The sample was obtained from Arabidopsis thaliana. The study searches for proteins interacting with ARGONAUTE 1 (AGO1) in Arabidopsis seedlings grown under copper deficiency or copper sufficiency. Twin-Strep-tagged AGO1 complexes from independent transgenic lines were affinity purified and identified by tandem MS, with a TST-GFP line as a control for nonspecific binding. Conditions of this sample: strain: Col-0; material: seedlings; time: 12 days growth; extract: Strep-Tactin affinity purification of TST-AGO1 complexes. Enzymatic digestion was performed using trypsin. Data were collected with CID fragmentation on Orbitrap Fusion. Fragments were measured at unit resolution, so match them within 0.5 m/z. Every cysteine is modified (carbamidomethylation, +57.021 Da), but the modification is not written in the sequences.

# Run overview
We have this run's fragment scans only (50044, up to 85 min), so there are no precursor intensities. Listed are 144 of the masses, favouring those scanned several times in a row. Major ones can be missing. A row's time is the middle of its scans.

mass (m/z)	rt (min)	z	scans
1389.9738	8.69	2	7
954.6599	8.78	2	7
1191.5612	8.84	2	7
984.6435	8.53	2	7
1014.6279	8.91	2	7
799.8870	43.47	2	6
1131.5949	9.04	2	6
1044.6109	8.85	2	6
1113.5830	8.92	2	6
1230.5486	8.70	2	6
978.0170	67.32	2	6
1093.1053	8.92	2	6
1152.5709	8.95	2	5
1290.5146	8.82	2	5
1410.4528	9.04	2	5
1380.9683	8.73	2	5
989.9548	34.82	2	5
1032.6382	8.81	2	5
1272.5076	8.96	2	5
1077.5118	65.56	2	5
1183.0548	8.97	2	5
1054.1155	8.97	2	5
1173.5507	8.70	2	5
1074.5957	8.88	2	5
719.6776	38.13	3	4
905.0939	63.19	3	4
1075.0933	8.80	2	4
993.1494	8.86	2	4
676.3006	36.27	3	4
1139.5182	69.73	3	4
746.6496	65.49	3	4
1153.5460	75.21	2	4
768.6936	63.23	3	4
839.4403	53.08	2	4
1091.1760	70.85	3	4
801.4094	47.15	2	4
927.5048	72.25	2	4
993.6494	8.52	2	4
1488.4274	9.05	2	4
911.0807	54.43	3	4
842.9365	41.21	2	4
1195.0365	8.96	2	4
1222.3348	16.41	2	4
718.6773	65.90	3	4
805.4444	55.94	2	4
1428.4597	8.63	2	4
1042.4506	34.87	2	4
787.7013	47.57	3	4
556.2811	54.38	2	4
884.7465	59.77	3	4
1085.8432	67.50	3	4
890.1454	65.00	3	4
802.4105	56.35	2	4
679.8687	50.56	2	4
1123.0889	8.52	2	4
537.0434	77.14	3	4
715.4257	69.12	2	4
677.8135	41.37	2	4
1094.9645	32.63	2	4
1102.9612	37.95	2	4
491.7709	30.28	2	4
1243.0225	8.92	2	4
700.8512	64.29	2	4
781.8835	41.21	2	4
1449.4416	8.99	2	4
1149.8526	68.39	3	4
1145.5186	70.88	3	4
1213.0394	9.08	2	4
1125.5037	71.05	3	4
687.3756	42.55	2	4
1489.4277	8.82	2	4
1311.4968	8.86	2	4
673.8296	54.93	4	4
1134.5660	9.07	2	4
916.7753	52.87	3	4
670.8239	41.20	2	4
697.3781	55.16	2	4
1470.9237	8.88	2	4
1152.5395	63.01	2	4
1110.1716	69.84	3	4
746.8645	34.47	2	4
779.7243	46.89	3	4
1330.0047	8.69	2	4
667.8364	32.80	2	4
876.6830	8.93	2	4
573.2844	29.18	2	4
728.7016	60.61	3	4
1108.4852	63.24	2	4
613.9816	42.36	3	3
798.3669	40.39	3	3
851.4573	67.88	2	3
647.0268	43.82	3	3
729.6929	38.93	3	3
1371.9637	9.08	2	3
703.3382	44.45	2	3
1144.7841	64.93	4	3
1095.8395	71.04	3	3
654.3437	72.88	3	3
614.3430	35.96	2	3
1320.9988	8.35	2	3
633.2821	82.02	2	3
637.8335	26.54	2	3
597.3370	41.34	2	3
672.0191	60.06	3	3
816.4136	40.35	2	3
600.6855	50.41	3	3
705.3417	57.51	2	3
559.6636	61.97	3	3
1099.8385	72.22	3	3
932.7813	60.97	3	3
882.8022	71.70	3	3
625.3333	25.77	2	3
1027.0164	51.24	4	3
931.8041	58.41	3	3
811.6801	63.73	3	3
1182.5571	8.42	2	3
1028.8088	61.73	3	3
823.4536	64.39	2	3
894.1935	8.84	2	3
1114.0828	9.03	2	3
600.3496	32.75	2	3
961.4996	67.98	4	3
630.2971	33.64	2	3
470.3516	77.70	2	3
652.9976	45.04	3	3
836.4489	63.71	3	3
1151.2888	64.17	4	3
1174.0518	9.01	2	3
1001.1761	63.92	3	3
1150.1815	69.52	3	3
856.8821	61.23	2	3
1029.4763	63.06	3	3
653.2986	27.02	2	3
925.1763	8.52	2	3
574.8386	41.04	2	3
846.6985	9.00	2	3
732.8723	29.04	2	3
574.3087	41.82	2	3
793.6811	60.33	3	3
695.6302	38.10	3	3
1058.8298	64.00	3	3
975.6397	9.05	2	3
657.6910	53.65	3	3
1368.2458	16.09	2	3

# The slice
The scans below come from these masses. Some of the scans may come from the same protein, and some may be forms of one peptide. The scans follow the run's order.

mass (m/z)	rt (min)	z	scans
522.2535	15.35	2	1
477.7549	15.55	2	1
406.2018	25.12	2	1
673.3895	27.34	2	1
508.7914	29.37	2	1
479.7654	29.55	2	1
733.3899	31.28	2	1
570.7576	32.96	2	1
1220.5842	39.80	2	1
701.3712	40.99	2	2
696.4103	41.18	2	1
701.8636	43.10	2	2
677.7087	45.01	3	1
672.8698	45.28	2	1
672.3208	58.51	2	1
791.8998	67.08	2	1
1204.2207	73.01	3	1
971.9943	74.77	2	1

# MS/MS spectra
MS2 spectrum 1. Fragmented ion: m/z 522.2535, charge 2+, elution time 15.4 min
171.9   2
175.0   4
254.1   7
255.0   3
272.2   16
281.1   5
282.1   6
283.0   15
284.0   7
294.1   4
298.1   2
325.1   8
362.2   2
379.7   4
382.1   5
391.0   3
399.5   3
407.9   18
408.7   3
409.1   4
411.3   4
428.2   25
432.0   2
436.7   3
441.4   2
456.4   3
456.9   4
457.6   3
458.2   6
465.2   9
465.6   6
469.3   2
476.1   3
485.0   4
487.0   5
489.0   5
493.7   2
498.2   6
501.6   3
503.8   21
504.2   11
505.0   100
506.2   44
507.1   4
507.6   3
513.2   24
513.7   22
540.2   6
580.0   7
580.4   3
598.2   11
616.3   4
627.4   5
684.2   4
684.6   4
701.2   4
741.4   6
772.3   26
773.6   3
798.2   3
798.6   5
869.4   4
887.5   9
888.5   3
Ranked matches:
1) GGGGGGGSERPR	confident
Source protein: ATP-dependent Clp protease proteolytic subunit-related protein 1, chloroplastic (CLPR1, Q9XJ35)
Annotated peaks: b10 at 772.3, y3 at 428.2, parent-H2O^2+ at 513.2, y2 at 272.2, b9-H2O at 598.2, y10^2+ at 465.2, b6-H2O at 325.1, y7-NH3 at 741.4, b7-H2O at 382.1, y5-NH3 at 627.4, b11 at 869.4, b9 at 616.3, y1 at 175.0, y3-NH3 at 411.3, b8-H2O at 469.3

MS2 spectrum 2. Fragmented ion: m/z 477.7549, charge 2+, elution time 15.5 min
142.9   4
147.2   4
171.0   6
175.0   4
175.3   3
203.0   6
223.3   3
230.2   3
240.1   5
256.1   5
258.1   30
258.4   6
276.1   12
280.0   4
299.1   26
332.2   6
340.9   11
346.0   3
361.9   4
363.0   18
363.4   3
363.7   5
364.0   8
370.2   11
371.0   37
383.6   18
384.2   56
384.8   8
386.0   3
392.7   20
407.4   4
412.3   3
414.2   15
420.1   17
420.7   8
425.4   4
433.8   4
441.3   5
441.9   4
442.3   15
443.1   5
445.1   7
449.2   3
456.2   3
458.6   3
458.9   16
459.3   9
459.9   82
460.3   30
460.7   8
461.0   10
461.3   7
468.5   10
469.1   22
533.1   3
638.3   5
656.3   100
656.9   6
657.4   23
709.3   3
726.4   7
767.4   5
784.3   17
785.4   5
Ranked matches:
1) AVQPHSSTK	confident
Source protein: ATP-dependent Clp protease proteolytic subunit-related protein 1, chloroplastic (CLPR1, Q9XJ35)
Annotated peaks: y6 at 656.3, b3 at 299.1, y7^2+ at 392.7, y7 at 784.3, y8^2+ at 442.3, b2 at 171.0, y7 13C at 785.4, y6-H2O at 638.3, y7-NH3 at 767.4, y1 at 147.2, y2-H2O at 230.2

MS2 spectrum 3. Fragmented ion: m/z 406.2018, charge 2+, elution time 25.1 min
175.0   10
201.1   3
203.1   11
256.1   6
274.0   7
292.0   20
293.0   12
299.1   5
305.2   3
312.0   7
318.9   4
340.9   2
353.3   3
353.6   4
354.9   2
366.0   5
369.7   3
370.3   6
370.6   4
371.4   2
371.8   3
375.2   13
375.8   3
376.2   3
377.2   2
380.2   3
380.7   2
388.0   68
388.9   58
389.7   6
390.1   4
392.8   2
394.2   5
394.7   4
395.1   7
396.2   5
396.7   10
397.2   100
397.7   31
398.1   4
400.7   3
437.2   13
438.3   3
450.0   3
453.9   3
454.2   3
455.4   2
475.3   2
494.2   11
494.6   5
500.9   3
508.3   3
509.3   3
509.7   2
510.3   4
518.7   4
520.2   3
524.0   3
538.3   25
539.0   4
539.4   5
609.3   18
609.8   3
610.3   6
Ranked matches:
1) DSATYVR	fairly confident
Source protein: Bifunctional protein FolD 4, chloroplastic (FOLD4, O65271)
Annotated peaks: parent-H2O^2+ at 397.2, y4 or b5 at 538.3, y5 at 609.3, b4 at 375.2, y3 at 437.2, b2 at 203.1, y1 or a2 at 175.0, y3 13C at 438.3

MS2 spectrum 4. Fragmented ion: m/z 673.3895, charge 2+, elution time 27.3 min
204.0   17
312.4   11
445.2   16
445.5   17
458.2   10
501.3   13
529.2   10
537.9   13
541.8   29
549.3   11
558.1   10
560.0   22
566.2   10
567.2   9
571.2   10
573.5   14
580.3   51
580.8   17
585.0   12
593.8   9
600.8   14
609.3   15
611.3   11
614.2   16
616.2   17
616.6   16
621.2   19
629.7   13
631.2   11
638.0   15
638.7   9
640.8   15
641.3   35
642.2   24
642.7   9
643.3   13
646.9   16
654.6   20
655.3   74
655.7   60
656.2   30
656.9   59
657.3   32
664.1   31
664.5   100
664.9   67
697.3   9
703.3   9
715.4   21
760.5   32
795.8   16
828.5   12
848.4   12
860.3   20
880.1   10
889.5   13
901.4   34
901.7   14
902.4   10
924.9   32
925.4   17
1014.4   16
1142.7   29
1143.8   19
Ranked matches:
1) SVGTLKEADLKGK	confident
Source protein: Phosphoglycerate kinase 3, cytosolic (PGK3, Q9SAJ4)
Annotated peaks: parent-H2O^2+ at 664.5, y11^2+ at 580.3, b9 at 901.4, y7 at 760.5, b11 at 1142.7, b7 at 715.4, b11 13C at 1143.8, y2 at 204.0, b10 at 1014.4, y4 at 445.2, y9^2+ at 501.3, y6 at 631.2, b5 at 458.2, b7-H2O at 697.3

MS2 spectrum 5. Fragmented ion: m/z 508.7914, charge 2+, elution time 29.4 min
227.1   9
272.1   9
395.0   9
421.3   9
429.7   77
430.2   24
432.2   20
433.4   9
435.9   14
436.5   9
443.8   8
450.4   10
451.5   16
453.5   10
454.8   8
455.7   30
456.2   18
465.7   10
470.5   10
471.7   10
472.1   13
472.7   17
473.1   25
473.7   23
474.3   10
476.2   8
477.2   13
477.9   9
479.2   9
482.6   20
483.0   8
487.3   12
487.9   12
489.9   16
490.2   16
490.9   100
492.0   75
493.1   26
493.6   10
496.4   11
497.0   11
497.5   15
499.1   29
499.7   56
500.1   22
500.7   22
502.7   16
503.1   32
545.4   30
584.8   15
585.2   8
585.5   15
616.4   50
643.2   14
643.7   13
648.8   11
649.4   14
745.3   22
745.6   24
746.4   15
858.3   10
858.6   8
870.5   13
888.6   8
Ranked matches:
1) SALEAIREK	confident
Source protein: Probable NADH dehydrogenase [ubiquinone] 1 alpha subcomplex subunit 12 (At3g03100, Q9M9M9)
Annotated peaks: y7^2+ at 429.7, parent-H2O^2+ at 499.7, y5 at 616.4, y4 at 545.4, y6 at 745.6, y3 at 432.2, y6 13C at 746.4, b5 at 472.1, b8 at 870.5, y7 at 858.3, b3 at 272.1, b6 at 585.2

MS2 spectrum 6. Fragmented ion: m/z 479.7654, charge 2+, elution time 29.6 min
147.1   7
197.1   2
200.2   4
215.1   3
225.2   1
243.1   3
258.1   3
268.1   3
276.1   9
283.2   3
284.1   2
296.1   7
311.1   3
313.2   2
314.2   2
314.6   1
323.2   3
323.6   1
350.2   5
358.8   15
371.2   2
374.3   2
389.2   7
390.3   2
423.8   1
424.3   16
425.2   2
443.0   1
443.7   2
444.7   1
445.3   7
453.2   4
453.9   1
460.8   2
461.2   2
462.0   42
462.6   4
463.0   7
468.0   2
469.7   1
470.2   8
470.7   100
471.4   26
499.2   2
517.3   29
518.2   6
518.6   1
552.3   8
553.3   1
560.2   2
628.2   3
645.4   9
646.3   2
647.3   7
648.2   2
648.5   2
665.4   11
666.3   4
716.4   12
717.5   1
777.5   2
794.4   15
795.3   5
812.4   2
Ranked matches:
1) ELAQQIEK	confident
Source protein: Eukaryotic initiation factor 4A-1 (EIF4A1, P41376) (or a close relative)
Annotated peaks: parent-H2O^2+ at 470.7, y4 at 517.3, b4-H2O at 424.3, y6^2+ at 358.8, b7-H2O at 794.4, y6 at 716.4, b6-H2O at 665.4, y5 at 645.4, y2 at 276.1, b5-H2O at 552.3, b3-H2O at 296.1, y3 at 389.2, y1 at 147.1, y4 13C at 518.2, b2 at 243.1, y2-H2O at 258.1, y5^2+ at 323.2, a2 at 215.1, y4-H2O at 499.2, y5 13C at 646.3, y3 13C at 390.3, y6 13C at 717.5

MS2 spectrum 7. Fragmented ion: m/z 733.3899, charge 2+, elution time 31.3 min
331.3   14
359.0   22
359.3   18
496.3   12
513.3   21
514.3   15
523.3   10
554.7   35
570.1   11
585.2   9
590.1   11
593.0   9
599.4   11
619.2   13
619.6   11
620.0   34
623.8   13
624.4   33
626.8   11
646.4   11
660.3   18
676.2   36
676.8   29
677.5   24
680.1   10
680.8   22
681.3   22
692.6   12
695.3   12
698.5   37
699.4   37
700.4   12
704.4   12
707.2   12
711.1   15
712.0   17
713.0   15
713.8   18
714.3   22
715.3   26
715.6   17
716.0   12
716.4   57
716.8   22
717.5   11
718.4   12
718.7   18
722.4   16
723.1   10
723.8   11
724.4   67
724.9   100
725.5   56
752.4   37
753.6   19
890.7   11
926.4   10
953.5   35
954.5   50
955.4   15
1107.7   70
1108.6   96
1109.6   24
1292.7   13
Ranked matches:
1) AMRPGGGSPAAPAGLR	confident
Source protein: ATP-dependent Clp protease proteolytic subunit-related protein 1, chloroplastic (CLPR1, Q9XJ35)
Annotated peaks: y13 at 1107.7, parent-H2O^2+ at 724.4, y8 at 752.4, y11 at 953.5, y13^2+ at 554.7, b8 at 714.3, y5 or b5 at 513.3, y8 13C at 753.6, a3 at 331.3, y5-NH3 or b5-NH3 at 496.3, b6 at 570.1, a7 at 599.4, b15^2+ at 646.4

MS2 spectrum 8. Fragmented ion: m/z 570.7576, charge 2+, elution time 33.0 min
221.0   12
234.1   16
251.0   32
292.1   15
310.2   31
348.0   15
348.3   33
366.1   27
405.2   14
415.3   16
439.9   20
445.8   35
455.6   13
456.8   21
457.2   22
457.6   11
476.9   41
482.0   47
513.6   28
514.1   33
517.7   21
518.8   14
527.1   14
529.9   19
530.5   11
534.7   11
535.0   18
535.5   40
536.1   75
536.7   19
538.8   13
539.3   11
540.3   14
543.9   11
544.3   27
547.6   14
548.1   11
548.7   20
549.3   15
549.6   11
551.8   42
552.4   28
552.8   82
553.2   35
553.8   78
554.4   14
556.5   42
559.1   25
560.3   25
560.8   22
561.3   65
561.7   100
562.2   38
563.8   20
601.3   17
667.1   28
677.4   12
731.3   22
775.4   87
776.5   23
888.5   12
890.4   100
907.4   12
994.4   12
Ranked matches:
1) YSDPTDLDSK	confident
Source protein: ER membrane protein complex subunit 10 (At1g65270, A0A654EWV8)
Annotated peaks: y8 at 890.4, parent-H2O^2+ at 561.7, y7 at 775.4, y8^2+ at 445.8, b2 at 251.0, b3 at 366.1, y7 13C at 776.5, y2 at 234.1, b3-H2O at 348.0, b9 at 994.4, b8 at 907.4

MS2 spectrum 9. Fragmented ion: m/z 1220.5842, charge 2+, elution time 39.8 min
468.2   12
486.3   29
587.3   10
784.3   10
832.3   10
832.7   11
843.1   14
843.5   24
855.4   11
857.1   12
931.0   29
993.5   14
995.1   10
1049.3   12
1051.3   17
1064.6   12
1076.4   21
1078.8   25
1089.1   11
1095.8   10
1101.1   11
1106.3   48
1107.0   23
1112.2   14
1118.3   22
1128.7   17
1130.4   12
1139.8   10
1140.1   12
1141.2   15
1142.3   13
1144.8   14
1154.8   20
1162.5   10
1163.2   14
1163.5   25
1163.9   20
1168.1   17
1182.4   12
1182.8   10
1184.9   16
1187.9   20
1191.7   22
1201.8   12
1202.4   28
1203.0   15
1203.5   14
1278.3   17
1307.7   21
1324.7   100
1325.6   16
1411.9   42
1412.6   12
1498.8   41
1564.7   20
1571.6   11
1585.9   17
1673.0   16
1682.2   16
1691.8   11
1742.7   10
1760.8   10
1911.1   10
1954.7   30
Ranked matches:
1) STDLYTSSSSSPQQQQQTPTIR	fairly confident
Source protein: ER membrane protein complex subunit 10 (At1g65270, A0A654EWV8)
Annotated peaks: y11 at 1324.7, y12 at 1411.9, y13 at 1498.8, y4 at 486.3, y17^2+ at 931.0, y7 at 843.5, y11-NH3 at 1307.7, y14 at 1585.9, y11 13C at 1325.6, b8 at 855.4, y5 at 587.3

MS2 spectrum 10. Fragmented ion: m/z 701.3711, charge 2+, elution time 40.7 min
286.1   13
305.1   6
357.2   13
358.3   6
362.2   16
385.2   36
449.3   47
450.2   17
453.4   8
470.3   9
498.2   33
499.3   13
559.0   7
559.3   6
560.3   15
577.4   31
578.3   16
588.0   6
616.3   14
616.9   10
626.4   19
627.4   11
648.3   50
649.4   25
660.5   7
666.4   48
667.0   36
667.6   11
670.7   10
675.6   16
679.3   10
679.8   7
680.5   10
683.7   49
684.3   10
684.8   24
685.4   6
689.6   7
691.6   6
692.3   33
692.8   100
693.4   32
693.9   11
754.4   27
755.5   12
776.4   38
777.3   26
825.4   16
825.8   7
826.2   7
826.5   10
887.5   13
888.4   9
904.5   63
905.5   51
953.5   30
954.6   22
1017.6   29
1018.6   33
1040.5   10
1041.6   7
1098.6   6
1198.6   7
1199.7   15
Ranked matches:
1) GLDVIQQAQSGTGK	confident
Source protein: Eukaryotic initiation factor 4A-1 (EIF4A1, P41376) (or a close relative)
Annotated peaks: parent-H2O^2+ at 692.8, y9 at 904.5, y7 at 648.3, y5 at 449.3, y8 at 776.4, b4 at 385.2, b5 at 498.2, y6 at 577.4, b9 at 953.5, y10 at 1017.6, b7 at 754.4, y7 13C at 649.4, b9 13C at 954.6, b6 at 626.4, y5 13C at 450.2, b8 at 825.4, y4 at 362.2, y6 13C at 578.3, y6-NH3 at 560.3, y12^2+ at 616.3, a4 at 357.2, b5 13C at 499.3, b3 at 286.1, y9-NH3 at 887.5, b7 13C at 755.5, b10 at 1040.5, a5 at 470.3, y9-NH3 13C at 888.4, b10 13C at 1041.6, y11^2+ at 559.0, b12 at 1198.6, y11-H2O at 1098.6, y3 at 305.1, y6-H2O at 559.3

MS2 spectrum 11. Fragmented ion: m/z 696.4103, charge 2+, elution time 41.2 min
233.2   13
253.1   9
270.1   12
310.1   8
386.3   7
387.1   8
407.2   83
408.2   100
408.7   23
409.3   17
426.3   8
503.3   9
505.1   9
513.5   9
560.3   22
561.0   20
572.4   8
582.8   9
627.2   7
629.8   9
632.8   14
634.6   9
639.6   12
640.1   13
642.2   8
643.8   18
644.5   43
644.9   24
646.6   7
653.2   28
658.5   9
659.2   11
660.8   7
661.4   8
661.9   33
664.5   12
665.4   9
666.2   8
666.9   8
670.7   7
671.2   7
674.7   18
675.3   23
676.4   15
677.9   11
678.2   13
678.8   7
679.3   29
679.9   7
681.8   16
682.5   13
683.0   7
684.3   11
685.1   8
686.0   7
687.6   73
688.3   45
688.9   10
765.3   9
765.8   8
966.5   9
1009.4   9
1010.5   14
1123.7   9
Ranked matches:
1) IRLPSNVVSPPGR	fairly confident
Source protein: ER membrane protein complex subunit 10 (At1g65270, A0A654EWV8)
Annotated peaks: y4-H2O at 408.2, parent-H2O^2+ at 687.6, y12^2+ at 640.1, b2 at 270.1, y10 at 1009.4, b2-NH3 at 253.1, b9 at 966.5, y4 at 426.3

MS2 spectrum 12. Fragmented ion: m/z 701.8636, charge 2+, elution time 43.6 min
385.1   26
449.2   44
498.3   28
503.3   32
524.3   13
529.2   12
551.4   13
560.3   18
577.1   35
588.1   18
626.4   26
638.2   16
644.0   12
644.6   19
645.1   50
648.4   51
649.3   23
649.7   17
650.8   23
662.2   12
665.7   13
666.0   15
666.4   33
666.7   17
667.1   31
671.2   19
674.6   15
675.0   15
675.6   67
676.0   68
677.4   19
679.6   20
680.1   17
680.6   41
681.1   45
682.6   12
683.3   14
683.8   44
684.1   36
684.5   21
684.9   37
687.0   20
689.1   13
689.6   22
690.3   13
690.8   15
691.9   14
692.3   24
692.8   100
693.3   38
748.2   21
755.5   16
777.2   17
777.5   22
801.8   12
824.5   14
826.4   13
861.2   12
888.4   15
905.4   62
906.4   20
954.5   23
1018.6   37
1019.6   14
Against scan 10, this peptide measures about 0.99 Da heavier. The peaks in common include that scan's b4, b5, b6, y5, y6 and y7.
Ranked matches:
1) GLDVIQQ[Deamidated]AQSGTGK	fairly confident
Source protein: Eukaryotic initiation factor 4A-1 (EIF4A1, P41376) (or a close relative)
Annotated peaks: parent-H2O^2+ at 692.8, y9 at 905.4, y7 at 648.4, y5 at 449.2, y10 at 1018.6, y6 at 577.1, b5 at 498.3, b6 at 626.4, b4 at 385.1, y7 13C at 649.3, b9 at 954.5, y8 at 777.5, y9 13C at 906.4, b7 at 755.5, y9-NH3 at 888.4, y10 13C at 1019.6, b8 at 826.4

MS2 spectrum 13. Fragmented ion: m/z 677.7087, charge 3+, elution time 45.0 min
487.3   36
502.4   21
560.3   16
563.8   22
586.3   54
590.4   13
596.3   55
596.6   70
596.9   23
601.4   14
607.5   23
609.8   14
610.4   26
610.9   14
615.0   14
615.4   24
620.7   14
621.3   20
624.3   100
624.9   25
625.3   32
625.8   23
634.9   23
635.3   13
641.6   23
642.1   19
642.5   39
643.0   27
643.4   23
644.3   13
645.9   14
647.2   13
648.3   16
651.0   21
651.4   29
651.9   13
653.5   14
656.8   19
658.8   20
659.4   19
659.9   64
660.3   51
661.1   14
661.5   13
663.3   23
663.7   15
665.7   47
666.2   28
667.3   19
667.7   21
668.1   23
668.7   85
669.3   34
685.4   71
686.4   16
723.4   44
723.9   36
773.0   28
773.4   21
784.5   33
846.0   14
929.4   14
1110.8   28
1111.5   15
Ranked matches:
1) EDQRILQAGVHVVVGTPGR	fairly confident
Source protein: Eukaryotic initiation factor 4A-1 (EIF4A1, P41376) (or a close relative)
Annotated peaks: b11^2+ or b5-H2O at 624.3, y7 at 685.4, y17^3+ at 596.6, y6 at 586.3, b13^2+ at 723.4, b5 at 642.5, y5 at 487.3, y8 at 784.5, b14^2+ at 773.0, y7 13C at 686.4

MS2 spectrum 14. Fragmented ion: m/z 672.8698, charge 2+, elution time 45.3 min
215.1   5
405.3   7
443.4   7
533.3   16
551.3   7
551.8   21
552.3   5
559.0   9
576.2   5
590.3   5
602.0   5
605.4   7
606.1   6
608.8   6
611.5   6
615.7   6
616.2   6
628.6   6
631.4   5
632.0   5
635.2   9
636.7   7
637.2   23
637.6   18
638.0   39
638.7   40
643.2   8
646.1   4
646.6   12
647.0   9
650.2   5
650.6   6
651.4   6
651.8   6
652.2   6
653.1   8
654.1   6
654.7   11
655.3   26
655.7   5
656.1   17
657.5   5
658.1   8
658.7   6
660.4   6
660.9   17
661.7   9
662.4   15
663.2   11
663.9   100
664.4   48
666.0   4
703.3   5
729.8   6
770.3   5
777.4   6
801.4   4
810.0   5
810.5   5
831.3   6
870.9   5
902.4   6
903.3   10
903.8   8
Against scan 6, the neutral mass is about 386.21 Da heavier. Moved by the same mass, divided by the ion's charge: that scan's y1 to 533.3 (y4 here), y2 to 662.4 (y5 here), y4 to 903.3 (y7 here), y6^2+ to 551.8 (y9^2+ here).
Ranked matches:
1) ELAQQIEKVMR	confident
Source protein: Eukaryotic initiation factor 4A-1 (EIF4A1, P41376) (or a close relative)
Annotated peaks: parent-H2O^2+ at 663.9, y9^2+ at 551.8, y4 at 533.3, y5 at 662.4, y7 at 903.3, y3 at 405.3, a2 at 215.1

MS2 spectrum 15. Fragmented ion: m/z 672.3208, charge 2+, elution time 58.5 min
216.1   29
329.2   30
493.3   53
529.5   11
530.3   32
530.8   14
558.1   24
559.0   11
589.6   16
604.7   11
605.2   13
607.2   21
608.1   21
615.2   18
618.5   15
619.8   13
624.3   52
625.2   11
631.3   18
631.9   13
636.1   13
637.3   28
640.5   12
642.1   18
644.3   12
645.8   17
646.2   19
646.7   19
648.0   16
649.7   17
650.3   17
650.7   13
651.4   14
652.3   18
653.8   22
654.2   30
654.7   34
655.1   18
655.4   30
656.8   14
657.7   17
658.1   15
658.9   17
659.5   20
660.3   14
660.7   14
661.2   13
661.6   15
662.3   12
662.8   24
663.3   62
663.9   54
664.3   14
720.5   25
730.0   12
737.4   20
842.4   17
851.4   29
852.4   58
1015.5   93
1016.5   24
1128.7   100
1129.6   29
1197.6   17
Ranked matches:
1) SQLYDIMSQMK	confident
Source protein: ESP1 (AXX17_At1g68120, A0A178W8Y4)
Annotated peaks: y9 at 1128.7, y8 at 1015.5, parent-H2O^2+ at 663.3, y7 at 852.4, y4 at 493.3, y5 at 624.3, b3 at 329.2, b7 at 851.4, y9 13C at 1129.6, b2 at 216.1, b6 at 720.5, y8 13C at 1016.5, y6 at 737.4, b10 at 1197.6, y5 13C at 625.2

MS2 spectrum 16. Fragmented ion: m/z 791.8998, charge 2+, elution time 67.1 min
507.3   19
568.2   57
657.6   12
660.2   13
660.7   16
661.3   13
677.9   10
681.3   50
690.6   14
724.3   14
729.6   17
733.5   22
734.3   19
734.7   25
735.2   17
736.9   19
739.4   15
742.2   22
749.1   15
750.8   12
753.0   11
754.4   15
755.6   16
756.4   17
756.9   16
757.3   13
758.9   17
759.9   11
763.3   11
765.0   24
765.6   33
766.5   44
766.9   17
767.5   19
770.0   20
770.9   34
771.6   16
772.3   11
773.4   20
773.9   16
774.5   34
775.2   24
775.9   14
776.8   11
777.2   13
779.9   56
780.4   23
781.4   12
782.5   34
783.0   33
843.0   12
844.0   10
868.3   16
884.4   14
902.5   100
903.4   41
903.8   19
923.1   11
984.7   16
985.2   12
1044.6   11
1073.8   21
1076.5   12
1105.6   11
Ranked matches:
1) [Gln->pyro-Glu]-QIGGDGGLPANLAGMTK	fairly confident
Source protein: ESP1 (AXX17_At1g68120, A0A178W8Y4)
Annotated peaks: y9 at 902.5, b7 at 568.2, b8 at 681.3, y9 13C at 903.4, parent-H2O^2+ at 783.0, y5 at 507.3, b12 at 1076.5

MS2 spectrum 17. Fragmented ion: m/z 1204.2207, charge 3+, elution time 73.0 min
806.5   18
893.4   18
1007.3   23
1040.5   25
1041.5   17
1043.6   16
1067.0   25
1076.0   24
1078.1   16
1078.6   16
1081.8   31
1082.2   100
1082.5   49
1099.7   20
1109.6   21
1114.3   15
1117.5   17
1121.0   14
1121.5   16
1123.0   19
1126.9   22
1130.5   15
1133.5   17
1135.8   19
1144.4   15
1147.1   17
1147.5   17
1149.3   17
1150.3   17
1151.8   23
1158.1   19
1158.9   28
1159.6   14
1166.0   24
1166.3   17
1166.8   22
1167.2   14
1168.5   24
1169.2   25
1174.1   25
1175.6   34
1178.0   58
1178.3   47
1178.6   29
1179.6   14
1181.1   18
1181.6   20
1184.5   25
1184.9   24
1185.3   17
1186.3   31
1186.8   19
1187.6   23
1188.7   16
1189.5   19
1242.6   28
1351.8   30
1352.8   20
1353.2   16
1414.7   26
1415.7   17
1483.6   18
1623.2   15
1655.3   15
Ranked matches:
1) YSDPTDLDSKVQFTLEHAFGDSDFSPAGTFSAR picked at isotope +2	tentative
2) YSDPTDLDSKVQ[Deamidated]FTLEHAFGDSDFSPAGTFSAR picked at isotope +1	doubtful
Source protein: ER membrane protein complex subunit 10 (At1g65270, A0A654EWV8), if the peptide is right
Annotated peaks (first sequence): y30^3+ at 1082.2, y25^2+ at 1351.8, y12 at 1242.6, y14 at 1414.7, b21^2+ at 1184.5, y10 at 1040.5, b20^2+ at 1126.9, y8 at 806.5, y9 at 893.4, y10 13C at 1041.5, y14 13C at 1415.7, y21^2+ at 1130.5

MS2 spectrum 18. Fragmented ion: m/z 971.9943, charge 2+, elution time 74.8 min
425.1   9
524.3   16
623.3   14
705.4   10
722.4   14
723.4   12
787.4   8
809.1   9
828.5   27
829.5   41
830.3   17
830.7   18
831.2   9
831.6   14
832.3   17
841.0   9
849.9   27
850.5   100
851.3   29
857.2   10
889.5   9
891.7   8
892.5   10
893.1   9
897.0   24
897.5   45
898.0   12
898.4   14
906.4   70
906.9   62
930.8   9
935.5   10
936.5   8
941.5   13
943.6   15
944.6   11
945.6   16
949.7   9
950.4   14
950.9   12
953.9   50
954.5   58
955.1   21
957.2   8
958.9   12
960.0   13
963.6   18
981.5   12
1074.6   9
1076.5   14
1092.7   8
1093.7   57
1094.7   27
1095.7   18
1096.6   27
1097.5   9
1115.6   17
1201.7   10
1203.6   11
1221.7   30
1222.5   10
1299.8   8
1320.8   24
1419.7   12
Ranked matches:
1) FYNVVVEELPSNVADLL + a sodium ion in place of a proton (+21.982 Da) (site open)	fairly confident
Source protein: Eukaryotic initiation factor 4A-1 (EIF4A1, P41376) (or a close relative)
Annotated peaks: y11 at 1221.7, y8 at 828.5, y12 at 1320.8, b9 at 1115.6, b4 at 524.3, b6 at 722.4, b5 at 623.3, y9 at 941.5, y13 at 1419.7, y11-H2O at 1203.6, b6-NH3 at 705.4, y11 13C at 1222.5, y10-H2O at 1074.6, y10 at 1092.7, b11 at 1299.8

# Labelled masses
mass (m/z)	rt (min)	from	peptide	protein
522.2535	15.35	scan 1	GGGGGGGSERPR	CLPR1
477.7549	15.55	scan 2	AVQPHSSTK	CLPR1
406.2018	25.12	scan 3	DSATYVR	FOLD4
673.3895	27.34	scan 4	SVGTLKEADLKGK	PGK3
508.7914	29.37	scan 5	SALEAIREK	At3g03100
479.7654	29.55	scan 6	ELAQQIEK	EIF4A1 (or a close relative)
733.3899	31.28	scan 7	AMRPGGGSPAAPAGLR	CLPR1
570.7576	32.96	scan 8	YSDPTDLDSK	ER membrane protein complex subunit 10 (A0A654EWV8)
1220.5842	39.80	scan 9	STDLYTSSSSSPQQQQQTPTIR	ER membrane protein complex subunit 10 (A0A654EWV8)
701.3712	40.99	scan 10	GLDVIQQAQSGTGK	EIF4A1 (or a close relative)
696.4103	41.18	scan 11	IRLPSNVVSPPGR	ER membrane protein complex subunit 10 (A0A654EWV8)
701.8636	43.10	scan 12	GLDVIQQ[Deamidated]AQSGTGK	EIF4A1 (or a close relative)
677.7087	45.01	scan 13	EDQRILQAGVHVVVGTPGR	EIF4A1 (or a close relative)
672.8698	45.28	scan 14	ELAQQIEKVMR	EIF4A1 (or a close relative)
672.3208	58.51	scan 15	SQLYDIMSQMK	ESP1 (A0A178W8Y4)
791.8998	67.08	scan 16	[Gln->pyro-Glu]-QIGGDGGLPANLAGMTK	ESP1 (A0A178W8Y4)
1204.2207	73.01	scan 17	YSDPTDLDSKVQFTLEHAFGDSDFSPAGTFSAR picked at isotope +2 (uncertain)	ER membrane protein complex subunit 10 (A0A654EWV8), if the peptide is right
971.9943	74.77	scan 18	FYNVVVEELPSNVADLL plus a sodium ion in place of a proton (+21.982 Da), site not determined	EIF4A1 (or a close relative)

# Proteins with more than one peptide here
- Scans 1, 2 and 7: 3 peptides of ATP-dependent Clp protease proteolytic subunit-related protein 1, chloroplastic (CLPR1, Q9XJ35). These scans cover residues 155-166, 274-282 and 372-387 of its 387 residues.
- Scans 6, 10, 12, 13, 14 and 18: 5 peptides of Eukaryotic initiation factor 4A-1 (EIF4A1, P41376). These scans cover residues 76-89, 118-128, 149-167 and 396-412 of its 412 residues. Each could also come from a close relative.
- Scans 8, 9 and 11: 3 peptides of ER membrane protein complex subunit 10 (At1g65270, A0A654EWV8). These scans cover residues 42-63, 66-75 and 139-151 of its 292 residues. Scan 17 may belong here too.
- Scans 15 and 16: 2 peptides of ESP1 (AXX17_At1g68120, A0A178W8Y4). These scans cover residues 5-32 of its 388 residues.